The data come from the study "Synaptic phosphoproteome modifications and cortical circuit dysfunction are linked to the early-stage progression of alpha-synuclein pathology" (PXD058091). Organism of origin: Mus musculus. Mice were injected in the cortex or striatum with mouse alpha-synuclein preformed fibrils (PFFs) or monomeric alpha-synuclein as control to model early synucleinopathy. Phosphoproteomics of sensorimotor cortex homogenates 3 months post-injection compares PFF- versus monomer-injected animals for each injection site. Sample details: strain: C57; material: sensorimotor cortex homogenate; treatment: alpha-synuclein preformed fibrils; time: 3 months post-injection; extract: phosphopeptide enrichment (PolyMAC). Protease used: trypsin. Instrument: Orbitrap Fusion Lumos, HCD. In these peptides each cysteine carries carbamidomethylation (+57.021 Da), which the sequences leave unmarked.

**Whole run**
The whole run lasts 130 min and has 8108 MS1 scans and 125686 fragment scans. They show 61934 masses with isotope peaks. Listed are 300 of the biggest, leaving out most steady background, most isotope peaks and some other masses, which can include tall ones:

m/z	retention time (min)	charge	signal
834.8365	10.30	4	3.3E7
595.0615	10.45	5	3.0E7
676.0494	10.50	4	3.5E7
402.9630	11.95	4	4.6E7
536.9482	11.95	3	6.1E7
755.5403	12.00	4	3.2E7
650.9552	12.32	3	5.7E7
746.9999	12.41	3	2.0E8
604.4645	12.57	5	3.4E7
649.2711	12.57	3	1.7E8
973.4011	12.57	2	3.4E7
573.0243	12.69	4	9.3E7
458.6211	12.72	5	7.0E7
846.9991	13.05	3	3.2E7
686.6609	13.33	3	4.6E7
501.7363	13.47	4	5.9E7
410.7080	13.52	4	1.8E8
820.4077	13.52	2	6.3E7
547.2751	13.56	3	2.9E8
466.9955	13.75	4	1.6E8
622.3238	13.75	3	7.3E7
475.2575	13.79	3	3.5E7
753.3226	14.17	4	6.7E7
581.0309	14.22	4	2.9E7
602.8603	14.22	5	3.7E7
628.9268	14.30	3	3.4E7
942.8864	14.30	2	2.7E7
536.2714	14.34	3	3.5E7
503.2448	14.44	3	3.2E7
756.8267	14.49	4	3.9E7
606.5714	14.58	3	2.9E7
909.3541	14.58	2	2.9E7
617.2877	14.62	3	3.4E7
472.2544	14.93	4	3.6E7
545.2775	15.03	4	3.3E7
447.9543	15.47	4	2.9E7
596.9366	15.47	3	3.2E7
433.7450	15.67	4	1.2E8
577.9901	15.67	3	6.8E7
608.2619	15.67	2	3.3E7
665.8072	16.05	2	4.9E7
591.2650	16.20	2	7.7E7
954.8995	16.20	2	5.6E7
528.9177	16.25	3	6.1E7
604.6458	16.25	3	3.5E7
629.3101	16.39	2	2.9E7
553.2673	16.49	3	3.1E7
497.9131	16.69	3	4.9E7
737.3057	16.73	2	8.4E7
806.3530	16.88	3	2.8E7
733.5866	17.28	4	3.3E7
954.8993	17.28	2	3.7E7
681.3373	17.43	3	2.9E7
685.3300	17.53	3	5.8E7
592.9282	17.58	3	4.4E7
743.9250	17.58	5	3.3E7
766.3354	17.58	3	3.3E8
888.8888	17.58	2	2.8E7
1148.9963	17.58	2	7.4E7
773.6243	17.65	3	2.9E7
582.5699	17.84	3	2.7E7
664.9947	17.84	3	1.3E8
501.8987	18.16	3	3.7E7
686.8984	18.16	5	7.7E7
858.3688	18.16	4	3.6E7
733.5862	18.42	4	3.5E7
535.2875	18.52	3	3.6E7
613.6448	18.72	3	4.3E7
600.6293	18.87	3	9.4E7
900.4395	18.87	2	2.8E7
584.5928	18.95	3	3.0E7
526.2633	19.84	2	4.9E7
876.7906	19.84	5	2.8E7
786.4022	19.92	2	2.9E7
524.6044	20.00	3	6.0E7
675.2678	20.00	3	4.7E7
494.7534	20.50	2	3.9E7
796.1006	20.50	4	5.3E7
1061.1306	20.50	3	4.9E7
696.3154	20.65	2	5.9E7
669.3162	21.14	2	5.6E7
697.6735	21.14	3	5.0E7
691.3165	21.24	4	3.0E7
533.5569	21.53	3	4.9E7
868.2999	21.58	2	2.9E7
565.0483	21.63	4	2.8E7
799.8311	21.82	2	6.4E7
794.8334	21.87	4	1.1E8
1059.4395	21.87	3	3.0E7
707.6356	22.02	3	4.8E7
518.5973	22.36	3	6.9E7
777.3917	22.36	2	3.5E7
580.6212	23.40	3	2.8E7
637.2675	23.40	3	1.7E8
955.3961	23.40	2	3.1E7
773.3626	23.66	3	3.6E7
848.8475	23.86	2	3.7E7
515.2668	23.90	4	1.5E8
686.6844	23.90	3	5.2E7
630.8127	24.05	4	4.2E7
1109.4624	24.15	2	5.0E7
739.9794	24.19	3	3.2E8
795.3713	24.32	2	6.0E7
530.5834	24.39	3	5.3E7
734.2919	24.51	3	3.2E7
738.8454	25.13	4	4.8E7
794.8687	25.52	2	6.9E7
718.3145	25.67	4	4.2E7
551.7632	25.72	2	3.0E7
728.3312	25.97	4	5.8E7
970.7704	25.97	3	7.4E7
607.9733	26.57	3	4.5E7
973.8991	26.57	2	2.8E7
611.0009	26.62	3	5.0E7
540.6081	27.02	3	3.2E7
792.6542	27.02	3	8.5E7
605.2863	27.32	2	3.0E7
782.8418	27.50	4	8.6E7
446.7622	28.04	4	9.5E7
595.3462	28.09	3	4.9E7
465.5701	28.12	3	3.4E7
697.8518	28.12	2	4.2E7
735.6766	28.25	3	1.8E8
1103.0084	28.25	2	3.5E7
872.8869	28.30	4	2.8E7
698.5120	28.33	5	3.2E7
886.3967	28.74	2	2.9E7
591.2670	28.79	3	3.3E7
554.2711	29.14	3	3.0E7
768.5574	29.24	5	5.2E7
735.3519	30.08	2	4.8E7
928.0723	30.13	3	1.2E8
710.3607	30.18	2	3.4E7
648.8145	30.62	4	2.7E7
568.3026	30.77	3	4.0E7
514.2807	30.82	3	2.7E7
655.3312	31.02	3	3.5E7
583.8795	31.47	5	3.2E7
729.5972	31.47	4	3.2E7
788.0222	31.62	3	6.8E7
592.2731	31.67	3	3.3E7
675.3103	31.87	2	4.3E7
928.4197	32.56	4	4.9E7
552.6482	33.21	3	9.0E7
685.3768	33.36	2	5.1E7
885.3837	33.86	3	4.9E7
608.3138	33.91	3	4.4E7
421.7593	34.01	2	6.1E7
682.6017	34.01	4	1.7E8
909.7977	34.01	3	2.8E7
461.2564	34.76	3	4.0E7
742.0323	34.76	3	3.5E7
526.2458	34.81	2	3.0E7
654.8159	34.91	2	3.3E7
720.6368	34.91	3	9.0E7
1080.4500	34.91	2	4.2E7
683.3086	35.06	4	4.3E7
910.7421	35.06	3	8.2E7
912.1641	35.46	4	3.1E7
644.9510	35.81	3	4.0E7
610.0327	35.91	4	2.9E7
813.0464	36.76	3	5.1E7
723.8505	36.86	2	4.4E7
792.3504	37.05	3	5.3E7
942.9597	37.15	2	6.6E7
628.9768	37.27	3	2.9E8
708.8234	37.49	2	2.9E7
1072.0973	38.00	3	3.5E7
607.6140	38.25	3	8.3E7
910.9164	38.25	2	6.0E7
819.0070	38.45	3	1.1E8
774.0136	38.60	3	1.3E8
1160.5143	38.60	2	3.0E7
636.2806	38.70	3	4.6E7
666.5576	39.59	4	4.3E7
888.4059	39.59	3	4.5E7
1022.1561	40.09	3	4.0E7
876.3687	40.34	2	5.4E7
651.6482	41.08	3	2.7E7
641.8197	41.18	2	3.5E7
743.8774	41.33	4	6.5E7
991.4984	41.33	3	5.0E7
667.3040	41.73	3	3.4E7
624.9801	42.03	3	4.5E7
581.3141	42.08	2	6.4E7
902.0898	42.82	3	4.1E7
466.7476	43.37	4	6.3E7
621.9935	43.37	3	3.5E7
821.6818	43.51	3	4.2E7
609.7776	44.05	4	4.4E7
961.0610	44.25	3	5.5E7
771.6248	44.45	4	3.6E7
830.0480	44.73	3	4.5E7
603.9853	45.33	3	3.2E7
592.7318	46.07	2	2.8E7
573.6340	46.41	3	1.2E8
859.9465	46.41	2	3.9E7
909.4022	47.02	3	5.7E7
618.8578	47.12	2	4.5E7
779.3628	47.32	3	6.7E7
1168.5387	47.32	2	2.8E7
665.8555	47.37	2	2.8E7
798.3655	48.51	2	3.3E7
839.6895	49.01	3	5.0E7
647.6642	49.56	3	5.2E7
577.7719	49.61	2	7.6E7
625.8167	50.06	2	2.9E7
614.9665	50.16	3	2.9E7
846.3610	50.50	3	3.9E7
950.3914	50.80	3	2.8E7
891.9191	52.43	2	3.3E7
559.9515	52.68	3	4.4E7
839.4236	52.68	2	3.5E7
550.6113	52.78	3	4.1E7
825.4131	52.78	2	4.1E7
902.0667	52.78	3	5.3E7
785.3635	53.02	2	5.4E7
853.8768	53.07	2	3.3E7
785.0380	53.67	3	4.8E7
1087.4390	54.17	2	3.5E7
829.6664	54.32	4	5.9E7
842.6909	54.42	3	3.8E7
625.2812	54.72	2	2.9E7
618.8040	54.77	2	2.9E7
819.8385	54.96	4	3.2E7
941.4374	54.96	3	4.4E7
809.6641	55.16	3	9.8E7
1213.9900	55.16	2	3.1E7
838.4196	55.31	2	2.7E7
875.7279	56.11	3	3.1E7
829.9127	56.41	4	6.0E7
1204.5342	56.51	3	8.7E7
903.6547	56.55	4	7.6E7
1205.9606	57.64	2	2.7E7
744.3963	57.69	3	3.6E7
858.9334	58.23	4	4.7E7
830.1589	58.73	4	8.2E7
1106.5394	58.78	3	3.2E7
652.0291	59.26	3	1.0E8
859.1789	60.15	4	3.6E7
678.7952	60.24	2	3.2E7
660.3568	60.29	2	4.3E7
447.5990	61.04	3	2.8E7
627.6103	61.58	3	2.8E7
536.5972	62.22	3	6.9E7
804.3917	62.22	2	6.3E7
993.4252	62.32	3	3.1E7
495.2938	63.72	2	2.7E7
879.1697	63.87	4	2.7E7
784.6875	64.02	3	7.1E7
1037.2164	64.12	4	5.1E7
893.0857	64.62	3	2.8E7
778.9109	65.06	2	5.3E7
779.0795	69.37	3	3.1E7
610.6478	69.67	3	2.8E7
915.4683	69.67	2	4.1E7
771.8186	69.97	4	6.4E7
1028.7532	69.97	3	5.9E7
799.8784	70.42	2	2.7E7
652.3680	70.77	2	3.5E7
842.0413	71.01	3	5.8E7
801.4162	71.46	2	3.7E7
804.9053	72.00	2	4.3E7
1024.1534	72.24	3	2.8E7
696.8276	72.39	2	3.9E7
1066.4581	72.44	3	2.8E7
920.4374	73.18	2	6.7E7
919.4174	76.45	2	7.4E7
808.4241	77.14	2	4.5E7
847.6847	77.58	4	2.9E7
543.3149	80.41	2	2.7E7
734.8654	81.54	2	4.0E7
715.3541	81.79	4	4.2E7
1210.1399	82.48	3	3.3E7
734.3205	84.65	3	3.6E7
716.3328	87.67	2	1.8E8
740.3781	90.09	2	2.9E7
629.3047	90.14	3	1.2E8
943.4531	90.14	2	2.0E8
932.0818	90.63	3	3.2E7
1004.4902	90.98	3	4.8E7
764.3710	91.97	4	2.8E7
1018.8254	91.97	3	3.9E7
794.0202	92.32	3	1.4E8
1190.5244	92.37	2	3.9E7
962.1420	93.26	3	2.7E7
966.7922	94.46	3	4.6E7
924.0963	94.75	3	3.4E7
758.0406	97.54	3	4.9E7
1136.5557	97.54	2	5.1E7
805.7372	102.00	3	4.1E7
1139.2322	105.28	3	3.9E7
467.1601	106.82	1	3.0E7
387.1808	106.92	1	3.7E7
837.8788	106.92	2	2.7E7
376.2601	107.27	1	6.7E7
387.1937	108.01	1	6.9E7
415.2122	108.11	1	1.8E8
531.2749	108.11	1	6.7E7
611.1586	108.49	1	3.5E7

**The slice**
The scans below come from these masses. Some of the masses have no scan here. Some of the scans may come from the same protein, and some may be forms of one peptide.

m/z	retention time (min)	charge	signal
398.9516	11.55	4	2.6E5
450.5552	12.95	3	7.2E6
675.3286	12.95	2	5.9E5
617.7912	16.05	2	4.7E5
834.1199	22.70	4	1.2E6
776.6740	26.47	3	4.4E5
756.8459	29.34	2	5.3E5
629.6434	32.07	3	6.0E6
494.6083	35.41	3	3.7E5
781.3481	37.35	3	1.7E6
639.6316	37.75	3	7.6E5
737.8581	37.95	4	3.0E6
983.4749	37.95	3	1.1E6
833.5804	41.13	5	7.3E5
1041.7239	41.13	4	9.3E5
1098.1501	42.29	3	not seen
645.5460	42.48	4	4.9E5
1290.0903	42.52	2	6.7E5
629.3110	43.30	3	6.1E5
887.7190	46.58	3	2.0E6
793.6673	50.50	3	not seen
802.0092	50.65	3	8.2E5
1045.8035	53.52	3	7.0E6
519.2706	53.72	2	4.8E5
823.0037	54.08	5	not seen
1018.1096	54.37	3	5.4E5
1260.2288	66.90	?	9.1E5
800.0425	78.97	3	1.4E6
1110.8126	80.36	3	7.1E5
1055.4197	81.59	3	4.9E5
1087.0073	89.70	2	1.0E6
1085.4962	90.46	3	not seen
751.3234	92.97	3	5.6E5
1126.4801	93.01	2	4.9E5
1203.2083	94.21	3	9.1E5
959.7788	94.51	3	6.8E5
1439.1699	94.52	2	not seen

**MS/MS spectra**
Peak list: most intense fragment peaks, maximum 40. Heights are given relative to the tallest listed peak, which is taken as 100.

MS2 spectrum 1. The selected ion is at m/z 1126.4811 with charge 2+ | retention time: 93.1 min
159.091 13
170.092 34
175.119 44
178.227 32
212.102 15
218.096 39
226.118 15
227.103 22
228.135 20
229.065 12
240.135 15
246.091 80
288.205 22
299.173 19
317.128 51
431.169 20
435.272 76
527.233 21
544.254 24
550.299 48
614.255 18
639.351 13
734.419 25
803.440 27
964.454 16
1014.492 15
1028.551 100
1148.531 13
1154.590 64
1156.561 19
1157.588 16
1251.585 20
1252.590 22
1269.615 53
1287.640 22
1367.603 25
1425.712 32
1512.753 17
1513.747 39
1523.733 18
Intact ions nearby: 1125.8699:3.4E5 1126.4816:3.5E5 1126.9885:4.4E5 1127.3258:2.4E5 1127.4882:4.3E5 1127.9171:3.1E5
Annotation: 175.119 y1; 218.096 a2; 226.118 internal-PQ; 228.135 internal-NL; 229.065 b2-NH3; 246.091 b2; 288.205 y2; 299.173 internal-ANL; 317.128 b3; 431.169 b4; 435.272 y3; 527.233 b5-NH3; 544.254 b5; 550.299 y4; 614.255 b6-NH3; 734.419 y6; 803.440 y7-H3PO4; 1028.551 y9-H3PO4
Putative IDs:
  NMANLSGVNGS[Phospho]PQS[Phospho]ALDFIR at M+1 [0.85]
  NMANLS[Phospho]GVNGSPQS[Phospho]ALDFIR at M+1 [0.10]
Too few site-determining ions to place the modification firmly.
Source protein: Glutamate receptor ionotropic, NMDA 2B (Grin2b, Q01097)

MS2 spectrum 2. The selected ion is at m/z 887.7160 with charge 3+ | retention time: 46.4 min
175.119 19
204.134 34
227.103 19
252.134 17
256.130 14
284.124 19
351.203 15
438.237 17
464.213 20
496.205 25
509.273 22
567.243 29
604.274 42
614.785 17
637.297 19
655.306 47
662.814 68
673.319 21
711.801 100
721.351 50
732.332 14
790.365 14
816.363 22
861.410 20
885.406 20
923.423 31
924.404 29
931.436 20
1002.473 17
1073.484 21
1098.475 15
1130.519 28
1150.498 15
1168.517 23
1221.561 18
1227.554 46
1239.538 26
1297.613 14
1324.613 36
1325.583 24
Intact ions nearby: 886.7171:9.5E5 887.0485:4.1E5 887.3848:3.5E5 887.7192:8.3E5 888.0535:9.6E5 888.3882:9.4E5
Annotation: 204.134 y2; 227.103 internal-PE; 252.134 internal-PPG; 256.130 b3; 284.124 internal-GPE; 351.203 y3; 438.237 y4; 464.213 internal-PPGPD; 496.205 internal-PDGPE; 509.273 y5; 567.243 internal-PDGPEA; 655.306 b8-H2O; 662.814 y14-H3PO4(2+); 673.319 b8; 711.801 y14(2+); 721.351 y7; 790.365 y8-H3PO4; 861.410 y9-H3PO4; 885.406 b10; 924.404 b11-H2O; 1073.484 y11-H3PO4; 1130.519 y12-H3PO4; 1150.498 b13-H2O; 1168.517 b13; 1221.561 b14-H2O; 1227.554 y13-H3PO4; 1239.538 b14; 1324.613 y14-H3PO4
Putative IDs:
  PGTSTAGTPDGPEAPPGPDAS[Phospho]PDASFGK [0.99]
Source protein: Membrane-associated phosphatidylinositol transfer protein 1 (Pitpnm1, O35954)

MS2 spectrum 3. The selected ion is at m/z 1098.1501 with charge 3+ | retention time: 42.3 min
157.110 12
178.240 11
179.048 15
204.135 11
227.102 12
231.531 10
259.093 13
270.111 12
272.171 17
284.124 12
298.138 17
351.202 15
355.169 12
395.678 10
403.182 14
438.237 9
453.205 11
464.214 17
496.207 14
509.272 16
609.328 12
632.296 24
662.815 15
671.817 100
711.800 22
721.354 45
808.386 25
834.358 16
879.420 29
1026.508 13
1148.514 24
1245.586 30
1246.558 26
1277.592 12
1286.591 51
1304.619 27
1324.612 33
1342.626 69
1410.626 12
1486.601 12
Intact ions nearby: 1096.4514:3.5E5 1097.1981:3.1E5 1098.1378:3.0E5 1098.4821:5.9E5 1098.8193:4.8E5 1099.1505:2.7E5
Annotation: 204.135 y2; 227.102 internal-PE; 270.111 internal-PDG; 284.124 internal-GPE; 298.138 internal-PEA; 351.202 y3; 438.237 y4; 464.214 internal-PPGPD; 496.207 internal-PDGPE; 509.272 y5; 632.296 b6; 662.815 y14-H2O(2+); 671.817 y14(2+); 721.354 y7; 808.386 y8; 879.420 y9; 1148.514 y12; 1245.586 y13; 1286.591 b14-H3PO4; 1324.612 y14-H2O; 1342.626 y14
Putative IDs:
  SSTEARPGTSTAGT[Phospho]PDGPEAPPGPDASPDASFGK [0.40]
  SSTEARPGTS[Phospho]TAGTPDGPEAPPGPDASPDASFGK [0.20]
  SSTEARPGTST[Phospho]AGTPDGPEAPPGPDASPDASFGK [0.10]
  SSTEARPGT[Phospho]STAGTPDGPEAPPGPDASPDASFGK [0.10]
Too few site-determining ions to place the modification firmly.
Source protein: Membrane-associated phosphatidylinositol transfer protein 1 (Pitpnm1, O35954)

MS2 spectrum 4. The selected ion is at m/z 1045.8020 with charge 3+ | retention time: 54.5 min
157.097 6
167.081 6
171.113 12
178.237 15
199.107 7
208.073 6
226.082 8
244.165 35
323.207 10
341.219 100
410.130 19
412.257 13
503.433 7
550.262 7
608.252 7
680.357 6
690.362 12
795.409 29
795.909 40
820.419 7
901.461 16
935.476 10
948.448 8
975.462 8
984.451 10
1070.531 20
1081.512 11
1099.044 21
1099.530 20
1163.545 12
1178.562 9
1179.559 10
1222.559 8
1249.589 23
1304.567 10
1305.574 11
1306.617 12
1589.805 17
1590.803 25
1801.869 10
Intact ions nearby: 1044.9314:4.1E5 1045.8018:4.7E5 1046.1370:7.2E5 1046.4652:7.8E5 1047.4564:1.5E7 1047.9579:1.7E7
Annotation: 171.113 y3(2+); 226.082 b2-NH3; 244.165 y2; 323.207 y3-H2O; 341.219 y3; 412.257 y4; 795.409 y14(2+); 795.909 y14(2+) isotope; 935.476 y17-H3PO4(2+); 975.462 y17-H2O(2+); 984.451 y17(2+); 1589.805 y14; 1590.803 y14 isotope
Putative IDs:
  QNSDPTSEGPGPS[Phospho]PNPPSWVRPDNEAPPK at M+1 [0.45]
  QNSDPTSEGPGPS[Phospho]PN[Deamidated]PPSWVRPDNEAPPK [0.05]
The 1 Da shift has two readings: isotope or deamidation.
Source protein: Misshapen-like kinase 1 (Mink1, Q9JM52), if the peptide is right

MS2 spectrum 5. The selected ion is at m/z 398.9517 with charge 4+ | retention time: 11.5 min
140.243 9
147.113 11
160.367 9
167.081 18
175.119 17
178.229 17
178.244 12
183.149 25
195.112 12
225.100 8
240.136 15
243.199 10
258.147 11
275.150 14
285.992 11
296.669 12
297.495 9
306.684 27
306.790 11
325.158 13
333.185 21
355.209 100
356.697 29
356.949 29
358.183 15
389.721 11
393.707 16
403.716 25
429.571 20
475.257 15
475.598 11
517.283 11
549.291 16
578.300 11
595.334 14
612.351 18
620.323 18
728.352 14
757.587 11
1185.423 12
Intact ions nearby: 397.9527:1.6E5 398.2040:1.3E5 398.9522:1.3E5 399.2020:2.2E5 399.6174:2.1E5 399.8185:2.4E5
Annotation: 175.119 y1; 275.150 b5(2+); 306.684 y5(2+); 325.158 y8(3+); 355.209 y6(2+); 389.721 y7-H3PO4(2+); 393.707 b8-H3PO4(2+); 517.283 y10-H3PO4(2+); 549.291 b5; 595.334 y5-NH3; 612.351 y5; 620.323 b6
Putative IDs:
  AHRPSAPS[Phospho]PPPRSR [0.99]
Source protein: LysM and putative peptidoglycan-binding domain-containing protein 2 (Lysmd2, Q9D7V2)

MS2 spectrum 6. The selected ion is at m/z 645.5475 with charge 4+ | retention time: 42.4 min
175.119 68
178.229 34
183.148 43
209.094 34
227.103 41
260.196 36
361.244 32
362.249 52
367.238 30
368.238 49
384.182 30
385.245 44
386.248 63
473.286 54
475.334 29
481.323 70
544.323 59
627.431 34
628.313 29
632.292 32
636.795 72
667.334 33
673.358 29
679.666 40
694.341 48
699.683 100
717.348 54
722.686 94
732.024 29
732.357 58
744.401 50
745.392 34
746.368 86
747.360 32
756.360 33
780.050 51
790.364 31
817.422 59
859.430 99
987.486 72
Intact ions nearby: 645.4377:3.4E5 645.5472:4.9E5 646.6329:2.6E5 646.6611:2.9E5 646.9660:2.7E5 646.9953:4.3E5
Annotation: 175.119 y1; 227.103 b2-H2O; 473.286 y4; 544.323 y5; 667.334 y17(3+); 673.358 y6; 699.683 y18(3+); 744.401 y7; 756.360 y13-H2O(2+); 859.430 y8; 987.486 y9
Putative IDs:
  [Acetyl]-TTAS[Phospho]PSQVRQNYHQDAEAAINR [0.55]
  [Acetyl]-TT[Phospho]ASPSQVRQNYHQDAEAAINR [0.10]
  [Acetyl]-TTASPS[Phospho]QVRQNYHQDAEAAINR [0.10]
  [Acetyl]-T[Phospho]TASPSQVRQNYHQDAEAAINR [0.10]
Too few site-determining ions to place the modification firmly.
Source protein: Ferritin heavy chain (Fth1, P09528), if the peptide is right

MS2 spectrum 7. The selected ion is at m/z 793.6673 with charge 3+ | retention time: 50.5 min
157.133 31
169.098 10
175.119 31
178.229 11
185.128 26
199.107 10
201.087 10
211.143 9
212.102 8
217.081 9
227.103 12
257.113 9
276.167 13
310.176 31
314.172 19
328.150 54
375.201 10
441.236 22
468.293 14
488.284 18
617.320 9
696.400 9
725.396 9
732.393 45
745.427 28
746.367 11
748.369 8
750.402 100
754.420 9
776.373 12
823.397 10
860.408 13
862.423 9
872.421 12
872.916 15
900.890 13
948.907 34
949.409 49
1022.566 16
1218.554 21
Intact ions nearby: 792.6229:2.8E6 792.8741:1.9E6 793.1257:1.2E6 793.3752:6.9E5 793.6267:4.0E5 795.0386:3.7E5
Annotation: 157.133 a2; 175.119 y1; 185.128 b2; 314.172 b3; 375.201 y3; 488.284 y4; 617.320 y5; 746.367 y6; 860.408 y7; 948.907 y17-H3PO4(2+); 949.409 y17-H3PO4(2+) isotope
Putative IDs:
  ALEAPPEEDDDVS[Phospho]ANEELAER [0.90]
Source protein: U2 small nuclear ribonucleoprotein auxiliary factor 35 kDa subunit-related protein 2-like (Zrsr2-ps1, Q64707)

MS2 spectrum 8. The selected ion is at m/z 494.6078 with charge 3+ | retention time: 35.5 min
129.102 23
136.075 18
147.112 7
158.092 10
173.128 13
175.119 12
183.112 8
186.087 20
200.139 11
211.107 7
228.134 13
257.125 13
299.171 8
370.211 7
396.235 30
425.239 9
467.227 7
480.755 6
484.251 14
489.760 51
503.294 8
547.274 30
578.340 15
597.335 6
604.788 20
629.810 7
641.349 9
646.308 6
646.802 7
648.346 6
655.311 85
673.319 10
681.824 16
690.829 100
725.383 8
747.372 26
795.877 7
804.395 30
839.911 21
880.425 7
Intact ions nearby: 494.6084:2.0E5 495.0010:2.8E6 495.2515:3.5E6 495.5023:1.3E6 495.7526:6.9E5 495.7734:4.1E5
Annotation: 158.092 y1-NH3; 173.128 a2; 175.119 y1; 183.112 b2-H2O; 370.211 y6(2+); 503.294 y4; 641.349 y11(2+); 725.383 b7-H2O
Putative IDs:
  SIKELGDHVTNLR [0.90]
Source protein: Ferritin heavy chain (Fth1, P09528)
Likely co-fragmented peptide: INAANIATDDERDKFAGR [z=4] - 228.134 b2; 299.171 b3; 484.251 b5; 578.340 y5; 597.335 b6

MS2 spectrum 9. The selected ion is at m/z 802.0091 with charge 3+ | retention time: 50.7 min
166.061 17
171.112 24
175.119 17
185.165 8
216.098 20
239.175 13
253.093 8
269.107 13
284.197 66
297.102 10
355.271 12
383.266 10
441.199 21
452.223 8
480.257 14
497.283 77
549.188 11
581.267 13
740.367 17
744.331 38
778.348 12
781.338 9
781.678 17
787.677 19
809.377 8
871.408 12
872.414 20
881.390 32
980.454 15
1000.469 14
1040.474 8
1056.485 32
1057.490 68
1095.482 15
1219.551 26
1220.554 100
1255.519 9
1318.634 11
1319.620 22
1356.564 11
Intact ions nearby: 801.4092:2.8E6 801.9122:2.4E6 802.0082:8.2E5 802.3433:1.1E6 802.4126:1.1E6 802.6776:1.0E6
Annotation: 216.098 b2; 441.199 b4-NH3; 480.257 y3; 809.377 y6; 1056.485 y8-H2O; 1057.490 y8-NH3
Putative IDs:
  SQLECHSDQNMHQAEEWFK [0.60]
Source protein: Neurofilament medium polypeptide (Nefm, P08553), if the peptide is right
Likely co-fragmented peptide: VALVYGQMNEPPGAR [z=2] - 171.112 b2; 175.119 y1; 284.197 b3; 383.266 b4; 497.283 y5; 740.367 y7; 871.408 y8; 1219.551 y11

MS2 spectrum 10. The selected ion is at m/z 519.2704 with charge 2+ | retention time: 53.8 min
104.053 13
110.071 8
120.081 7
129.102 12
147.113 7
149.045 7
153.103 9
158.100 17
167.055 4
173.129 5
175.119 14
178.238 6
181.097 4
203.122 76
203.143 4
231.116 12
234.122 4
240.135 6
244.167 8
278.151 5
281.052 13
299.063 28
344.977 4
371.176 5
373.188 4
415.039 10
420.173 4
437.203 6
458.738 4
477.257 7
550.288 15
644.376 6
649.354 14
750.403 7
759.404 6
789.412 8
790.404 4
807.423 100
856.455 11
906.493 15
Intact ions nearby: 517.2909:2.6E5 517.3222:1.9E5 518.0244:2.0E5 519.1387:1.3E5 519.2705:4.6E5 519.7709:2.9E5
Annotation: 104.053 imm M; 175.119 y1; 203.122 a2; 231.116 b2; 371.176 b4-H2O; 420.173 y3-NH3; 437.203 y3; 550.288 y4; 649.354 y5; 750.403 y6; 789.412 y7-H2O; 790.404 y7-NH3; 807.423 y7; 906.493 y8
Putative IDs:
  MVGTVIMMR [0.99]
Source protein: Hippocalcin-like protein 4 (Hpcal4, Q8BGZ1)

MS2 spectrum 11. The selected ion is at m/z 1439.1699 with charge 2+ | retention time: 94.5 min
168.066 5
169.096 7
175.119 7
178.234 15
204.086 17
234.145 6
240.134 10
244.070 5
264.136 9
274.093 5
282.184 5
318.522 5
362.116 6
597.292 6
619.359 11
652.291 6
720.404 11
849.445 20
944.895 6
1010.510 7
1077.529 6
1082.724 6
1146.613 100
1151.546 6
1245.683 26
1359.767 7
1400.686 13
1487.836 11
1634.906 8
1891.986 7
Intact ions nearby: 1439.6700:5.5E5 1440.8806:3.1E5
Annotation: 175.119 y1; 619.359 y5; 720.404 y6; 849.445 y7; 1146.613 y10; 1245.683 y11
Putative IDs:
  ASS[Phospho]PCQEFEQFQIVPTVETPYLAR [0.70]
  AS[Phospho]SPCQEFEQFQIVPTVETPYLAR [0.20]
Too few site-determining ions to place the modification firmly.
Source protein: Kinesin-like protein KIF1B (Kif1b, Q60575)

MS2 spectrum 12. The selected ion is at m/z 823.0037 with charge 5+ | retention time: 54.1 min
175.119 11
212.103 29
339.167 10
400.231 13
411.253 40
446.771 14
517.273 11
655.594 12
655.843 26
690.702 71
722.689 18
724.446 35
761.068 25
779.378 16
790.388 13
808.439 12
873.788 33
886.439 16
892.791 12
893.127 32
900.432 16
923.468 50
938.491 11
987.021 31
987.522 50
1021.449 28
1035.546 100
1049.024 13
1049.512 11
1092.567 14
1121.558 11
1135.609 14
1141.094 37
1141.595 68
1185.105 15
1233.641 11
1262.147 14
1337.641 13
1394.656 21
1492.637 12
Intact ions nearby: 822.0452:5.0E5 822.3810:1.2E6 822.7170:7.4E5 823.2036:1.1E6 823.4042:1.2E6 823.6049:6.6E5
Annotation: 175.119 y1; 212.103 internal-PN; 339.167 internal-PGPS; 400.231 y3; 411.253 y7(2+); 446.771 y8(2+); 690.702 y18(3+); 724.446 y6; 761.068 y20(3+); 808.439 b8-H3PO4; 873.788 y24(3+); 892.791 y25(3+); 893.127 y25(3+) isotope; 923.468 b9-H3PO4; 938.491 y16(2+); 987.021 y17(2+); 987.522 y17(2+) isotope; 1021.449 b9; 1035.546 y18(2+); 1092.567 y19(2+); 1121.558 b11-H3PO4; 1135.609 y10; 1141.094 y20(2+); 1141.595 y20(2+) isotope; 1337.641 b13-H3PO4; 1394.656 b14-H3PO4; 1492.637 b14
Putative IDs:
  GAVIRQNS[Phospho]DPTSEGPGPSPNPPSWVRPDNEAPPKVPQR [0.90]
Source protein: Misshapen-like kinase 1 (Mink1, Q9JM52)

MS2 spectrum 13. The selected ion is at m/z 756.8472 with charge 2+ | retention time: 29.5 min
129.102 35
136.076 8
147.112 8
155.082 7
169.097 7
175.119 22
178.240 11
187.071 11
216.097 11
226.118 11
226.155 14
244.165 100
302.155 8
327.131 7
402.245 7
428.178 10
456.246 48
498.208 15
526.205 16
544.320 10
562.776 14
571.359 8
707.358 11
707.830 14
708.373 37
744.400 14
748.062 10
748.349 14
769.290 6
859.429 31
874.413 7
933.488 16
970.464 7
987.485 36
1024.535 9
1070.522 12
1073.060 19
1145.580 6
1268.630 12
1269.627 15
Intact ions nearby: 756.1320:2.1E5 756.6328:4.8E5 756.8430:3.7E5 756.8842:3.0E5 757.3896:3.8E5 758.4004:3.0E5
Annotation: 136.076 imm Y; 175.119 y1; 402.245 y3; 498.208 a4; 526.205 b4; 544.320 y5; 562.776 y10(2+); 744.400 y7; 769.290 b6; 859.429 y8; 970.464 y9-NH3; 987.485 y9
Putative IDs:
  [Gln->pyro-Glu]-QNYHQDAEAAINR [0.99]
Source protein: Ferritin heavy chain (Fth1, P09528)

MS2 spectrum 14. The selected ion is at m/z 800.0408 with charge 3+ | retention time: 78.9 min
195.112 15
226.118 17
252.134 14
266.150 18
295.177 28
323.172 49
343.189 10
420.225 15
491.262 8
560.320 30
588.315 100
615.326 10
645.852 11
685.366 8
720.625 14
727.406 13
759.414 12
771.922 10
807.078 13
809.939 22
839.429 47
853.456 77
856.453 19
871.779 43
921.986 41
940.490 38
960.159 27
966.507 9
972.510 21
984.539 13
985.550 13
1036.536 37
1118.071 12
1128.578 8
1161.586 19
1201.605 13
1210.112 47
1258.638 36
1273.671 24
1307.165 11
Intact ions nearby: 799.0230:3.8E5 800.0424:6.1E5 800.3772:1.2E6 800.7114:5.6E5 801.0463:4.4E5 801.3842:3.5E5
Annotation: 727.406 y7; 839.429 y8-NH3; 856.453 y8; 984.539 y9; 985.550 y9 isotope
Putative IDs:
  QHSY[Phospho]DTFVDLQKEEAALAPR [0.55]
Source protein: Glutamate receptor ionotropic, NMDA 2B (Grin2b, Q01097), if the peptide is right

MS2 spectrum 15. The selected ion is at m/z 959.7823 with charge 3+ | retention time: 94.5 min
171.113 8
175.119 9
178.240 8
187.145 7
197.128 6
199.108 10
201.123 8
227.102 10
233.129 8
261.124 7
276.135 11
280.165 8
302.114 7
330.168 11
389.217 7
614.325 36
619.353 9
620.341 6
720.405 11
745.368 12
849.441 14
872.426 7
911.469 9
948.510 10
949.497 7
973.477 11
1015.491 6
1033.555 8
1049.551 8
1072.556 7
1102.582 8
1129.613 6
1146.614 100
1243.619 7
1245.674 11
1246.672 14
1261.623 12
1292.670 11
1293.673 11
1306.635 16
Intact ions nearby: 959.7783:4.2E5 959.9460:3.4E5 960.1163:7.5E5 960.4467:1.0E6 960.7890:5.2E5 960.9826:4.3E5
Annotation: 175.119 y1; 389.217 internal-FQI; 619.353 y5; 720.405 y6; 849.441 y7; 948.510 y8; 1049.551 y9; 1146.614 y10; 1245.674 y11; 1246.672 y11 isotope
Putative IDs:
  ASS[Phospho]PCQEFEQFQIVPTVETPYLAR [0.70]
  AS[Phospho]SPCQEFEQFQIVPTVETPYLAR [0.20]
Too few site-determining ions to place the modification firmly.
Source protein: Kinesin-like protein KIF1B (Kif1b, Q60575)

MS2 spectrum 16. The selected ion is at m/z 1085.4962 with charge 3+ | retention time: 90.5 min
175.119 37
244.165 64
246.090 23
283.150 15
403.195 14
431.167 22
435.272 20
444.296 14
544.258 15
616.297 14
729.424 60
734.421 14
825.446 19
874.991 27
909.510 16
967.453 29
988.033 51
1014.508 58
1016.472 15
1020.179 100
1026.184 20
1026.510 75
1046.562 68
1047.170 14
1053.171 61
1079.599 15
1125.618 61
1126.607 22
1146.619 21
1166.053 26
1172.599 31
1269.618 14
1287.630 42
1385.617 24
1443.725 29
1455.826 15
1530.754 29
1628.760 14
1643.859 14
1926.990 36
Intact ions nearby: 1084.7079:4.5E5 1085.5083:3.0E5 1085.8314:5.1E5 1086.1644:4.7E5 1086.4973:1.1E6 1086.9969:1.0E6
Annotation: 175.119 y1; 283.150 b3-H3PO4; 444.296 y4; 729.424 y7; 825.446 y16(2+); 874.991 y17(2+); 988.033 y19(2+); 1125.618 y11
Putative IDs:
  RGS[Phospho]MNNEMLS[Phospho]PEVGPVRDPLADGVEVLGR [0.90]
Source protein: Membrane-associated phosphatidylinositol transfer protein 1 (Pitpnm1, O35954)

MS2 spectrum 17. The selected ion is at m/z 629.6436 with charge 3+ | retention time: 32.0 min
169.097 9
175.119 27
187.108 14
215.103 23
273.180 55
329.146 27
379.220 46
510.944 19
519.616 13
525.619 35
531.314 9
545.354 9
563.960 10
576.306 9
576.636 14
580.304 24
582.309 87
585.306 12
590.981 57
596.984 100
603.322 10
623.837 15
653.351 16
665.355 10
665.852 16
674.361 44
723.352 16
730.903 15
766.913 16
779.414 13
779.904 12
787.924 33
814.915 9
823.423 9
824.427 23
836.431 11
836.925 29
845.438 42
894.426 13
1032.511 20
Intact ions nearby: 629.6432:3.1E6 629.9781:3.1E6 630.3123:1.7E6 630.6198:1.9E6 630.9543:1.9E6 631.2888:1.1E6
Annotation: 175.119 y1; 187.108 a2; 215.103 b2; 273.180 y4(2+); 329.146 b3; 379.220 y6(2+); 545.354 y4; 596.984 precursor-H3PO4(3+); 623.837 y10-H3PO4(2+); 674.361 y11-H3PO4(2+); 723.352 y11(2+); 730.903 y12-H3PO4(2+); 787.924 y13-H3PO4(2+); 845.438 y14-H3PO4(2+); 894.426 y14(2+); 1032.511 b9-H3PO4
Putative IDs:
  VDNLTYRTS[Phospho]PDTLRR [0.90]
  VDNLTYRT[Phospho]SPDTLRR [0.05]
Too few site-determining ions to place the modification firmly.
Source protein: Serine/arginine-rich splicing factor 2 (Srsf2, Q62093)

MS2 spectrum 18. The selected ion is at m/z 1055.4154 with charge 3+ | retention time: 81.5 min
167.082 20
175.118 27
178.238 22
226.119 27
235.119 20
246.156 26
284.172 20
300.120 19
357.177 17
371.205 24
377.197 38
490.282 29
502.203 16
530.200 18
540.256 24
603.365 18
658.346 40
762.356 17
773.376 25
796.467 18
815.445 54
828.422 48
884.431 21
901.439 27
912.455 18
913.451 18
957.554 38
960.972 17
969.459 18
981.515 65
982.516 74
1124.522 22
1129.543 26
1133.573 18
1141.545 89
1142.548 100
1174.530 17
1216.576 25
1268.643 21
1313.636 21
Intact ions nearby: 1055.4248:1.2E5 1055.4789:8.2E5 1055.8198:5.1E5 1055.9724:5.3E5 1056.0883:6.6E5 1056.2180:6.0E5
Annotation: 175.118 y1; 246.156 y2; 357.177 internal-EAVG; 377.197 y3; 490.282 y4; 540.256 y9(2+); 603.365 y5; 762.356 b7; 815.445 y7; 981.515 y9-H3PO4; 982.516 y9-H3PO4 isotope
Putative IDs:
  DMPHPLAGSSS[Phospho]EEAVGGDST[Phospho]PS[Phospho]PDLLMAR [0.10]
  DMPHPLAGS[Phospho]SSEEAVGGDST[Phospho]PS[Phospho]PDLLMAR [0.10]
  DMPHPLAGSS[Phospho]SEEAVGGDST[Phospho]PS[Phospho]PDLLMAR [0.10]
  DMPHPLAGSSS[Phospho]EEAVGGDS[Phospho]TPS[Phospho]PDLLMAR [0.10]
Too few site-determining ions to place the modification firmly.
Source protein: Sorting nexin-30 (Snx30, Q8CE50), if the peptide is right

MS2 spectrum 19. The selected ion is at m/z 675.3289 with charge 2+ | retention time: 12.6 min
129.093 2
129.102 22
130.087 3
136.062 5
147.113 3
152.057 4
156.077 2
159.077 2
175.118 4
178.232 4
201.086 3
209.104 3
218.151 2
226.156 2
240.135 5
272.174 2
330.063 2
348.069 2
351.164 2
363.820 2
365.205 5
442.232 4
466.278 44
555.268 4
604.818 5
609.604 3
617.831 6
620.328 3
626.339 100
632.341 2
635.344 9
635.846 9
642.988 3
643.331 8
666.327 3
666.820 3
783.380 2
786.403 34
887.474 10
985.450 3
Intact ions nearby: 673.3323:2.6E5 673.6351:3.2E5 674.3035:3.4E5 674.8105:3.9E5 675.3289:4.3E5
Annotation: 159.077 internal-SA; 175.118 y1; 209.104 b2; 272.174 y2; 365.205 b3; 442.232 b9-H3PO4(2+); 466.278 y4; 620.328 b6; 626.339 precursor-H3PO4(2+); 666.327 precursor-H2O(2+); 666.820 precursor-NH3(2+); 786.403 b8-H3PO4; 887.474 y9-H3PO4; 985.450 y9
Putative IDs:
  AHRPSAPS[Phospho]PPPR [0.99]
Source protein: LysM and putative peptidoglycan-binding domain-containing protein 2 (Lysmd2, Q9D7V2)

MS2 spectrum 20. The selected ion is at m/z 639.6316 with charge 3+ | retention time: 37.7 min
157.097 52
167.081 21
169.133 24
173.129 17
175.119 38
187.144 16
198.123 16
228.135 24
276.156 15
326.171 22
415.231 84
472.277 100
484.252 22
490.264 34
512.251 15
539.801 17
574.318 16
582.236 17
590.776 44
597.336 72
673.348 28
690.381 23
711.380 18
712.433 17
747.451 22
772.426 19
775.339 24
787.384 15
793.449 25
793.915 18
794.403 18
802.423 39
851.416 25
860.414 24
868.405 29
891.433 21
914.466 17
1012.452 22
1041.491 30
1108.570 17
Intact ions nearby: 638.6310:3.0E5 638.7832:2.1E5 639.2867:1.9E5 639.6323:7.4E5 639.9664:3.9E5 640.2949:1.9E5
Annotation: 157.097 b2; 228.135 b3; 415.231 y4; 484.252 y5-H3PO4; 582.236 y5; 597.336 y6-H3PO4; 772.426 b8; 793.449 y8-H3PO4; 860.414 y17-H3PO4(2+); 891.433 y8
Putative IDs:
  VGASTKLDSS[Phospho]PVLS[Phospho]PGNK [0.70]
  VGASTKLDS[Phospho]SPVLS[Phospho]PGNK [0.15]
Too few site-determining ions to place the modification firmly.
Source protein: Misshapen-like kinase 1 (Mink1, Q9JM52)

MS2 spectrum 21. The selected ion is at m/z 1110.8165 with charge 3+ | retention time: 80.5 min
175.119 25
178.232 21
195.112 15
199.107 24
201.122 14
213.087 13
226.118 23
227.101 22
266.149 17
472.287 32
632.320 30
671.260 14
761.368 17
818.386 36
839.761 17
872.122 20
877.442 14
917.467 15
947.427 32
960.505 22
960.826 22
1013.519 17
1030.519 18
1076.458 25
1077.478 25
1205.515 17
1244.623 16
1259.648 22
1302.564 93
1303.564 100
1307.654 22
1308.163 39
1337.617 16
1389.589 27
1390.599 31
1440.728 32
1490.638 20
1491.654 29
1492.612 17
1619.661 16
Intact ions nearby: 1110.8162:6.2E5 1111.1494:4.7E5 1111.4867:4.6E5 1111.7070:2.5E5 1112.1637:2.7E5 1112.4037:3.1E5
Annotation: 175.119 y1; 199.107 internal-PE-CO; 201.122 internal-IS; 227.101 internal-PE; 472.287 y4; 632.320 y5; 761.368 y6; 818.386 y7; 947.427 y8; 1076.458 y9; 1205.515 y10; 1302.564 y11; 1303.564 b12-NH3; 1337.617 b13-H3PO4; 1389.589 y12; 1390.599 y12 isotope; 1490.638 y13; 1491.654 y13 isotope; 1492.612 y26-H2O(2+); 1619.661 y14
Putative IDs:
  KISS[Phospho]ESFSSLSSDYLETSPEEEGECPLSR [0.15]
  KISSES[Phospho]FSSLSSDYLETSPEEEGECPLSR [0.15]
  KIS[Phospho]SESFSSLSSDYLETSPEEEGECPLSR [0.15]
  KISSESFS[Phospho]SLSSDYLETSPEEEGECPLSR [0.10]
Too few site-determining ions to place the modification firmly.
Source protein: Guanylate cyclase soluble subunit alpha-2 (Gucy1a2, F8VQK3), if the peptide is right

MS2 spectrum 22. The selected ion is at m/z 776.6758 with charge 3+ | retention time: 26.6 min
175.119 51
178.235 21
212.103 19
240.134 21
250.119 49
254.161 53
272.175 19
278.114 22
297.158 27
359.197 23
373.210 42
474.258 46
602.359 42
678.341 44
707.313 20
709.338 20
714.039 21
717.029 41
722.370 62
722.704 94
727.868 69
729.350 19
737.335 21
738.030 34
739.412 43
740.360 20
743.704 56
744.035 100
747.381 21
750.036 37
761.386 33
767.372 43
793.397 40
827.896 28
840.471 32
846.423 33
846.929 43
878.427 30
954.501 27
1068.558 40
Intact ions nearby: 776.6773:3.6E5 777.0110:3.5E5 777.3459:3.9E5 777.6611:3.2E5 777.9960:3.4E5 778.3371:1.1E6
Annotation: 175.119 y1; 297.158 b3-H2O; 602.359 y5; 739.412 y6; 793.397 y14(2+); 827.896 y15-H3PO4(2+); 840.471 y7; 954.501 y8; 1068.558 y9
Putative IDs:
  QSVM[Oxidation]NS[Phospho]PTATM[Oxidation]NNTHSNILR [0.80]
  QS[Phospho]VM[Oxidation]NSPTATM[Oxidation]NNTHSNILR [0.05]
Too few site-determining ions to place the modification firmly.
Source protein: Glutamate receptor ionotropic, NMDA 2B (Grin2b, Q01097)

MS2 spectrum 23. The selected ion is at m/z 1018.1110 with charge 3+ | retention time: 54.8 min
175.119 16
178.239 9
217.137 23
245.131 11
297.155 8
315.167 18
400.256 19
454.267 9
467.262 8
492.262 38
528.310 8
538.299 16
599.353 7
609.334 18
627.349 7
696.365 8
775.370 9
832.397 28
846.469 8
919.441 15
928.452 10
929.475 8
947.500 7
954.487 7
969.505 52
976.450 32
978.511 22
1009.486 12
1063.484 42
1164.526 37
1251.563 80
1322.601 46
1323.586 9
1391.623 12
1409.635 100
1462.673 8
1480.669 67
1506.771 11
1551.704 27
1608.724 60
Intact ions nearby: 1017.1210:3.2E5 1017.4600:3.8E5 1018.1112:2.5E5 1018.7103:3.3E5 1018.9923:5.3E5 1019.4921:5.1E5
Annotation: 175.119 y1; 217.137 a2; 245.131 b2; 538.299 y9(2+); 846.469 y7; 947.500 y8; 1506.771 y13
Putative IDs:
  MLAESDDSGDEES[Phospho]VSQTDKTELQSTLR at M+1 [0.20]
  MLAES[Phospho]DDSGDEESVSQTDKTELQSTLR at M+1 [0.20]
  MLAESDDS[Phospho]GDEESVSQTDKTELQSTLR at M+1 [0.15]
Too few site-determining ions to place the modification firmly.
Source protein: Oxysterol-binding protein 1 (Osbp, Q3B7Z2), if the peptide is right

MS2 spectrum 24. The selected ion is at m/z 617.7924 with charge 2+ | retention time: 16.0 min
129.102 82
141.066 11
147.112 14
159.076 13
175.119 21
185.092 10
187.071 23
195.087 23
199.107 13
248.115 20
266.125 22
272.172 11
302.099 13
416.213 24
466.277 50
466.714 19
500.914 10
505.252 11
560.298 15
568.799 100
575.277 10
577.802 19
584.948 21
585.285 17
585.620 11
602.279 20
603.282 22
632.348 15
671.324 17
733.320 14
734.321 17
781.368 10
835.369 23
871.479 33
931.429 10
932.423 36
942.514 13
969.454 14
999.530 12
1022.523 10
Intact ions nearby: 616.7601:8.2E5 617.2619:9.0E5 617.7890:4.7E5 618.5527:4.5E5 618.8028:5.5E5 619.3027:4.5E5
Annotation: 175.119 y1; 195.087 b2; 248.115 b3-H2O; 266.125 b3; 272.172 y2; 466.277 y4; 505.252 b6; 568.799 precursor-H3PO4(2+); 632.348 y6-H3PO4; 671.324 b8-H3PO4; 871.479 y9-H3PO4; 942.514 y10-H3PO4; 969.454 y9; 999.530 y11-H3PO4
Putative IDs:
  HGAPAAPS[Phospho]PPPR [0.99]
Source protein: TBC1 domain family member 10B (Tbc1d10b, Q8BHL3)
Likely co-fragmented peptide: ADDPTMGEGPDK [z=2] - 147.112 y1; 187.071 b2; 302.099 b3; 416.213 y4; 602.279 y6; 733.320 y7

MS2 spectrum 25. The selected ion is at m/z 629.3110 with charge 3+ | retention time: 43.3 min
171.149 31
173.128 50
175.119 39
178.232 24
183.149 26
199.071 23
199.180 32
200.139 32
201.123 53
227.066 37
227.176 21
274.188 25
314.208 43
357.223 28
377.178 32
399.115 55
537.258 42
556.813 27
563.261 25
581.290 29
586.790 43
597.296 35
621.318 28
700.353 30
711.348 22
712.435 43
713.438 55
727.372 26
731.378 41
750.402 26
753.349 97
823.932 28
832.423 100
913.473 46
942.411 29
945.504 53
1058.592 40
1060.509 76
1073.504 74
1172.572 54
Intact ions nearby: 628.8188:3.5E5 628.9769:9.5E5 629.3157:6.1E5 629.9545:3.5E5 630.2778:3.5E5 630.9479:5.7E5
Annotation: 175.119 y1; 274.188 y2; 537.258 y8(2+); 586.790 y9(2+); 1073.504 y8; 1172.572 y9
Putative IDs:
  IVNGSGWVSY[Phospho]QLLDVR [0.85]
Source protein: Intercellular adhesion molecule 4 (Icam4, Q9ERM2)

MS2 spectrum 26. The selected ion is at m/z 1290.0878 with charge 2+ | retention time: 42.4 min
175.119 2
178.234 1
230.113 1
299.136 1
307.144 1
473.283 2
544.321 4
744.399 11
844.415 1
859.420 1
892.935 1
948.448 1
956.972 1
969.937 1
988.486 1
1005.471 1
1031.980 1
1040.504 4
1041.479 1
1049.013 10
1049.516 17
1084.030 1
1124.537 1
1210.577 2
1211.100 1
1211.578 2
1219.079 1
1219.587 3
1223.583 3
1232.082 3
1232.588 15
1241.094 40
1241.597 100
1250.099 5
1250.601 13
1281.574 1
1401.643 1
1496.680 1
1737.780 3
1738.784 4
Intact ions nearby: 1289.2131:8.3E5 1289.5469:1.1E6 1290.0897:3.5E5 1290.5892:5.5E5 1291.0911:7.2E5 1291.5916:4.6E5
Relative to scan 13, the neutral mass is about 1066.48 Da heavier. The peaks in common include scan 13's y1, y5, y7 and y8.
Annotation: 175.119 y1; 473.283 y4; 544.321 y5; 744.399 y7; 859.420 y8; 892.935 y15(2+); 948.448 y16-NH3(2+); 956.972 y16(2+); 1040.504 y18-NH3(2+); 1049.013 y18(2+); 1049.516 y18(2+) isotope; 1124.537 y10; 1241.094 precursor-H3PO4(2+); 1241.597 precursor-H3PO4(2+) isotope; 1281.574 precursor-NH3(2+); 1401.643 y12; 1737.780 b15-H3PO4; 1738.784 b15-H3PO4 isotope
Putative IDs:
  [Acetyl]-TTAS[Phospho]PSQVRQNYHQDAEAAINR [0.65]
  [Acetyl]-T[Phospho]TASPSQVRQNYHQDAEAAINR [0.15]
  [Acetyl]-TT[Phospho]ASPSQVRQNYHQDAEAAINR [0.05]
Too few site-determining ions to place the modification firmly.
Source protein: Ferritin heavy chain (Fth1, P09528)

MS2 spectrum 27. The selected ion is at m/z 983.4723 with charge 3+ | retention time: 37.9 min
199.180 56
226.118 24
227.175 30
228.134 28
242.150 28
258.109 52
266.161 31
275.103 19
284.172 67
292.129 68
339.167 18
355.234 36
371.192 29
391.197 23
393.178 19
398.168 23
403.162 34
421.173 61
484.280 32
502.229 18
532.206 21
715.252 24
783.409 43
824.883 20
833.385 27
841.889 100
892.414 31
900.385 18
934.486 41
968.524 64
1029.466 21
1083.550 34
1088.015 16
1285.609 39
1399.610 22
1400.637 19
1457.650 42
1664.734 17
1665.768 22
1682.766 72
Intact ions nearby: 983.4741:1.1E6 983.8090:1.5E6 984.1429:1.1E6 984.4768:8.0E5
Annotation: 199.180 a2; 226.118 internal-PQ; 227.175 b2; 228.134 internal-QV; 242.150 internal-LQ; 258.109 internal-QE; 266.161 y2-H2O; 284.172 y2; 292.129 internal-YQ; 355.234 b3; 371.192 internal-LQE; 391.197 internal-YQV; 393.178 internal-QYT; 398.168 internal-PQGD; 403.162 internal-QEY-H2O; 421.173 internal-QEY; 484.280 b4; 783.409 y7; 841.889 y16(2+); 892.414 y17(2+); 968.524 y9; 1029.466 y19-NH3(2+); 1083.550 y10; 1285.609 y12; 1400.637 y13; 1457.650 y14; 1682.766 y16
Putative IDs:
  ILQEYQVQYTPQGDSDDGKGNQTVHK [0.90]
Source protein: Glutaminase kidney isoform, mitochondrial (Gls, D3Z7P3)

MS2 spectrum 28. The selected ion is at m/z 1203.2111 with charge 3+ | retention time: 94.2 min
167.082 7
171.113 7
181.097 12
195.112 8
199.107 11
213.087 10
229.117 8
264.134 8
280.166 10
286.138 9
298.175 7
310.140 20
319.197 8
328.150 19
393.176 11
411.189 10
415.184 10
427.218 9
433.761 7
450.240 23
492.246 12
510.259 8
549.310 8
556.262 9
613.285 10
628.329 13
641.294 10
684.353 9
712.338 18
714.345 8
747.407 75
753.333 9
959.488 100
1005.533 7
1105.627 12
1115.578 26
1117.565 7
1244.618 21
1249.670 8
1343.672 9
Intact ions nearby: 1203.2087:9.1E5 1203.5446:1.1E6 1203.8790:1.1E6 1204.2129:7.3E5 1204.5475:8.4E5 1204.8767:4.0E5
Annotation: 171.113 internal-PT-CO; 181.097 internal-PT-H2O; 199.107 internal-PT; 213.087 internal-PD; 229.117 internal-ID; 280.166 internal-PTV-H2O; 286.138 internal-VEG; 298.175 internal-PTV; 310.140 internal-PDP; 319.197 y3; 328.150 internal-PTE; 411.189 internal-PDPT; 415.184 internal-EVEG; 427.218 internal-PTEV; 450.240 y4; 510.259 internal-PDPTV; 549.310 y5; 556.262 internal-PTEVE; 613.285 internal-PTEVEG; 641.294 internal-PDPTVM; 747.407 y7; 959.488 y9; 1115.578 y11; 1244.618 y12; 1343.672 y13
Putative IDs:
  EMTKWNSNDFIDAFAS[Phospho]PTEVEGVPDPTVMATK [0.50]
  EMTKWNS[Phospho]NDFIDAFASPTEVEGVPDPTVMATK [0.20]
  EMT[Phospho]KWNSNDFIDAFASPTEVEGVPDPTVMATK [0.15]
Too few site-determining ions to place the modification firmly.
Source protein: Membrane-associated phosphatidylinositol transfer protein 1 (Pitpnm1, O35954)

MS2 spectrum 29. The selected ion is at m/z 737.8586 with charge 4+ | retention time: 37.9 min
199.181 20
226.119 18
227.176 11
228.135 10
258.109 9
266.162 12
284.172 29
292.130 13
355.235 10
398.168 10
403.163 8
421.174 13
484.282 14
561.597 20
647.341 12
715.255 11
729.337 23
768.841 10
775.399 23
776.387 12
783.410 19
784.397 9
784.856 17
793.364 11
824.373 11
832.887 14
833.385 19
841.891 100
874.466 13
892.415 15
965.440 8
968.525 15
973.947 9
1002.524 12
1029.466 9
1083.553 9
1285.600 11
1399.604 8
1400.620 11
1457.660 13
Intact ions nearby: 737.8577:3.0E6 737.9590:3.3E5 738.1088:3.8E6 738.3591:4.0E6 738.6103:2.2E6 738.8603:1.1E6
The same neutral mass as scan 27, in a different charge state and at about the same time. Shared peaks include that scan's y2, y7, y9, y10, y12, y14, y16(2+) and y17(2+).
Annotation: 199.181 a2; 226.119 internal-PQ; 227.176 b2; 228.135 internal-QV; 258.109 internal-QE; 266.162 y2-H2O; 284.172 y2; 292.130 internal-YQ; 355.235 b3; 398.168 internal-PQGD; 403.163 internal-QEY-H2O; 421.174 internal-QEY; 484.282 b4; 561.597 y16(3+); 647.341 b5; 729.337 y14(2+); 775.399 b6; 783.410 y7; 784.856 y15-NH3(2+); 793.364 y15(2+); 832.887 y16-H2O(2+); 833.385 y16-NH3(2+); 841.891 y16(2+); 874.466 b7; 892.415 y17(2+); 965.440 y18-NH3(2+); 968.525 y9; 973.947 y18(2+); 1002.524 b8; 1029.466 y19-NH3(2+); 1083.553 y10; 1285.600 y12; 1457.660 y14
Putative IDs:
  ILQEYQVQYTPQGDSDDGKGNQTVHK [0.99]
Source protein: Glutaminase kidney isoform, mitochondrial (Gls, D3Z7P3)

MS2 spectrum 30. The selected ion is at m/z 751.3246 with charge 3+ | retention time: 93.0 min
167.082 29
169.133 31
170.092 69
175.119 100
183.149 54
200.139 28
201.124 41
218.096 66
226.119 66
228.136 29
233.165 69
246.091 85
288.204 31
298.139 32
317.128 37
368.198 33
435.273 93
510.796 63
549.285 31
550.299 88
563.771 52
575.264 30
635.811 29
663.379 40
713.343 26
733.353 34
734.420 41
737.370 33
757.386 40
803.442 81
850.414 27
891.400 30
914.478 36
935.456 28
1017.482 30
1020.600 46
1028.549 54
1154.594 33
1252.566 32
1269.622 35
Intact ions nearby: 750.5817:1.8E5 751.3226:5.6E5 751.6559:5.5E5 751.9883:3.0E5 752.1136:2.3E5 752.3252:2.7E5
Annotation: 175.119 y1; 200.139 internal-NL-CO; 201.124 internal-LS; 218.096 a2; 226.119 internal-PQ; 228.136 internal-NL; 246.091 b2; 288.204 y2; 317.128 b3; 435.273 y3; 550.299 y4; 563.771 y9(2+); 663.379 y5; 733.353 y13-H3PO4(2+); 734.420 y6; 803.442 y7-H3PO4; 1028.549 y9-H3PO4; 1252.566 b13-H3PO4
Putative IDs:
  NMANLSGVNGS[Phospho]PQS[Phospho]ALDFIR at M+1 [0.75]
  NMANLS[Phospho]GVN[Deamidated]GSPQS[Phospho]ALDFIR [0.15]
  NMANLS[Phospho]GVNGSPQS[Phospho]ALDFIR at M+1 [0.05]
Source protein: Glutamate receptor ionotropic, NMDA 2B (Grin2b, Q01097)

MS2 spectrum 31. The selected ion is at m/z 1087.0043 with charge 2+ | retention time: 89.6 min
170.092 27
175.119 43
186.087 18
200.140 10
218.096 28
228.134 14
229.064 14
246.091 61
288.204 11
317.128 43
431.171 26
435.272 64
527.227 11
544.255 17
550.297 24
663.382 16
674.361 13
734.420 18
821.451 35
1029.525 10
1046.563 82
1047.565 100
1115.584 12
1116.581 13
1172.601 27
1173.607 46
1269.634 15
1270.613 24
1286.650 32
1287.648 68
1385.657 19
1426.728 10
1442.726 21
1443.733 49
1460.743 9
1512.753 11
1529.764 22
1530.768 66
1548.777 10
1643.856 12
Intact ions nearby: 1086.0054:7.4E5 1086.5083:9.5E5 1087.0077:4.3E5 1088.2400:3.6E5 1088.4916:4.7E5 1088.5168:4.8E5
Annotation: 175.119 y1; 186.087 internal-AN; 200.140 internal-NL-CO; 218.096 a2; 228.134 internal-NL; 229.064 b2-NH3; 246.091 b2; 288.204 y2; 317.128 b3; 431.171 b4; 435.272 y3; 527.227 b5-NH3; 544.255 b5; 550.297 y4; 663.382 y5; 734.420 y6; 821.451 y7; 1046.563 y9; 1047.565 y9 isotope; 1115.584 y10-H3PO4; 1116.581 y10-H3PO4 isotope; 1172.601 y11-H3PO4; 1173.607 y11-H3PO4 isotope; 1286.650 y12-H3PO4; 1287.648 y12-H3PO4 isotope; 1442.726 y14-H3PO4; 1443.733 y14-H3PO4 isotope; 1529.764 y15-H3PO4; 1530.768 y15-H3PO4 isotope
Putative IDs:
  NMANLSGVNGS[Phospho]PQSALDFIR at M+2 [0.99]
Source protein: Glutamate receptor ionotropic, NMDA 2B (Grin2b, Q01097)

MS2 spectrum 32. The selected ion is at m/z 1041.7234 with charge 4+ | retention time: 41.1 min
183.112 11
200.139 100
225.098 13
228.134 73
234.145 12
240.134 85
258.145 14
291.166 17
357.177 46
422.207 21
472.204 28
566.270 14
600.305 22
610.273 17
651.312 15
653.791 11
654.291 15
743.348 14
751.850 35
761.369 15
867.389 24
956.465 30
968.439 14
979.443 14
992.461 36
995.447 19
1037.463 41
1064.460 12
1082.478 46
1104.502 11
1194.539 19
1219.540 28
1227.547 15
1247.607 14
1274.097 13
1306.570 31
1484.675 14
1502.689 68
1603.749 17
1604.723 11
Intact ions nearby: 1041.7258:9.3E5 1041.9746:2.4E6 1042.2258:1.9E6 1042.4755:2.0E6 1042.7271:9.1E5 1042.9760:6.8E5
Annotation: 200.139 a2; 225.098 internal-SH; 228.134 b2; 234.145 y2; 240.134 internal-EK-H2O; 258.145 internal-EK; 291.166 y3; 357.177 b3; 422.207 y4; 472.204 internal-PTGTD; 610.273 y11(2+); 651.312 y6; 653.791 y12(2+); 654.291 y12(2+) isotope; 751.850 y14(2+); 761.369 b15-H3PO4(2+); 867.389 y8; 956.465 b9; 995.447 y9; 1037.463 precursor-NH3(4+); 1064.460 y10-H2O; 1082.478 y10; 1219.540 y11; 1306.570 y12; 1484.675 y14-H2O; 1502.689 y14; 1603.749 y15
Putative IDs:
  NIEKPTGTDPAGRDS[Phospho]PIQSCQDLTPVSHSQSETQMGSK [0.85]
Source protein: Netrin receptor DCC (Dcc, P70211)

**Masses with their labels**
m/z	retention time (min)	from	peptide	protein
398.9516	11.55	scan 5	AHRPSAPS[Phospho]PPPRSR	Lysmd2
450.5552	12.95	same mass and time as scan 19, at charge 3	AHRPSAPS[Phospho]PPPR	Lysmd2
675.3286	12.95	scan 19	AHRPSAPS[Phospho]PPPR	Lysmd2
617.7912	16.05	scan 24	HGAPAAPS[Phospho]PPPR	Tbc1d10b
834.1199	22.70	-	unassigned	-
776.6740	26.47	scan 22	QSVM[Oxidation]NS[Phospho]PTATM[Oxidation]NNTHSNILR (site uncertain)	Grin2b
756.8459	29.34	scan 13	[Gln->pyro-Glu]-QNYHQDAEAAINR	Fth1
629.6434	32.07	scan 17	VDNLTYRTS[Phospho]PDTLRR (site uncertain)	Srsf2
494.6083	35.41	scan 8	SIKELGDHVTNLR	Fth1
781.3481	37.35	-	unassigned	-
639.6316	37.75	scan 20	VGASTKLDSS[Phospho]PVLS[Phospho]PGNK (site uncertain)	Mink1
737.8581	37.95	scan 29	ILQEYQVQYTPQGDSDDGKGNQTVHK	Gls
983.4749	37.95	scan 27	ILQEYQVQYTPQGDSDDGKGNQTVHK	Gls
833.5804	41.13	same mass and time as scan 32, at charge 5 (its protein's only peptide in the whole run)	NIEKPTGTDPAGRDS[Phospho]PIQSCQDLTPVSHSQSETQMGSK	Dcc (rests on one peptide)
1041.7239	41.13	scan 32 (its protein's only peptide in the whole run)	NIEKPTGTDPAGRDS[Phospho]PIQSCQDLTPVSHSQSETQMGSK	Dcc (rests on one peptide)
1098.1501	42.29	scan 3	SSTEARPGTSTAGT[Phospho]PDGPEAPPGPDASPDASFGK (site uncertain)	Pitpnm1
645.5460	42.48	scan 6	[Acetyl]-TTAS[Phospho]PSQVRQNYHQDAEAAINR (uncertain)	Fth1, if the peptide is right
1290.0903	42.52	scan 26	[Acetyl]-TTAS[Phospho]PSQVRQNYHQDAEAAINR (site uncertain)	Fth1
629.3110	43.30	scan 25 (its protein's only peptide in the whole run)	IVNGSGWVSY[Phospho]QLLDVR	Icam4 (rests on one peptide)
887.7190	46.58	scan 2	PGTSTAGTPDGPEAPPGPDAS[Phospho]PDASFGK	Pitpnm1
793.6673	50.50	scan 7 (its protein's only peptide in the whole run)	ALEAPPEEDDDVS[Phospho]ANEELAER	Zrsr2-ps1 (rests on one peptide)
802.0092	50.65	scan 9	SQLECHSDQNMHQAEEWFK (uncertain)	Nefm, if the peptide is right
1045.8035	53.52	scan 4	QNSDPTSEGPGPS[Phospho]PNPPSWVRPDNEAPPK at M+1 (only a guess)	Mink1, if the peptide is right
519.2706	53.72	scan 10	MVGTVIMMR	Hpcal4
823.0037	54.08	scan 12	GAVIRQNS[Phospho]DPTSEGPGPSPNPPSWVRPDNEAPPKVPQR	Mink1
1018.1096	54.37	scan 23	MLAESDDSGDEES[Phospho]VSQTDKTELQSTLR at M+1 (only a guess)	Osbp, if the peptide is right
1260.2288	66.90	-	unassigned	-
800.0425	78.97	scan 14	QHSY[Phospho]DTFVDLQKEEAALAPR (uncertain)	Grin2b, if the peptide is right
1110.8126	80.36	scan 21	KISS[Phospho]ESFSSLSSDYLETSPEEEGECPLSR (only a guess)	Gucy1a2, if the peptide is right
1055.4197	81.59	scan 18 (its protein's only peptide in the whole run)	DMPHPLAGSSS[Phospho]EEAVGGDST[Phospho]PS[Phospho]PDLLMAR (only a guess)	Snx30, if the peptide is right (rests on one peptide)
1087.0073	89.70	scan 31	NMANLSGVNGS[Phospho]PQSALDFIR at M+2	Grin2b
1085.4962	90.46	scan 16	RGS[Phospho]MNNEMLS[Phospho]PEVGPVRDPLADGVEVLGR	Pitpnm1
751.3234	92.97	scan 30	NMANLSGVNGS[Phospho]PQS[Phospho]ALDFIR at M+1 (modification uncertain)	Grin2b
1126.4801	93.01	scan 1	NMANLSGVNGS[Phospho]PQS[Phospho]ALDFIR at M+1 (site uncertain)	Grin2b
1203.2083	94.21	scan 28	EMTKWNSNDFIDAFAS[Phospho]PTEVEGVPDPTVMATK (site uncertain)	Pitpnm1
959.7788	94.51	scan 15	ASS[Phospho]PCQEFEQFQIVPTVETPYLAR (site uncertain)	Kif1b
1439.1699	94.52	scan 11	ASS[Phospho]PCQEFEQFQIVPTVETPYLAR (site uncertain)	Kif1b

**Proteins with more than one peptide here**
- Scans 1, 22, 30 and 31: 2 peptides of Glutamate receptor ionotropic, NMDA 2B (Grin2b, Q01097). These scans cover residues 881-900 and 907-926 of its 1482 residues. Scan 14 may belong here too.
- Scans 2, 3, 16 and 28: 4 peptides of Membrane-associated phosphatidylinositol transfer protein 1 (Pitpnm1, O35954). These scans cover residues 274-307, 367-398 and 591-619 of its 1243 residues.
- Scans 5 and 19: 2 peptides of LysM and putative peptidoglycan-binding domain-containing protein 2 (Lysmd2, Q9D7V2). These scans cover residues 17-30 of its 215 residues.
- Scans 8, 13 and 26: 3 peptides of Ferritin heavy chain (Fth1, P09528). These scans cover residues 2-23 and 145-157 of its 182 residues. Scan 6 may belong here too.
- Scans 12 and 20: 2 peptides of Misshapen-like kinase 1 (Mink1, Q9JM52). These scans cover residues 637-674 and 737-754 of its 1308 residues. Scan 4 may belong here too.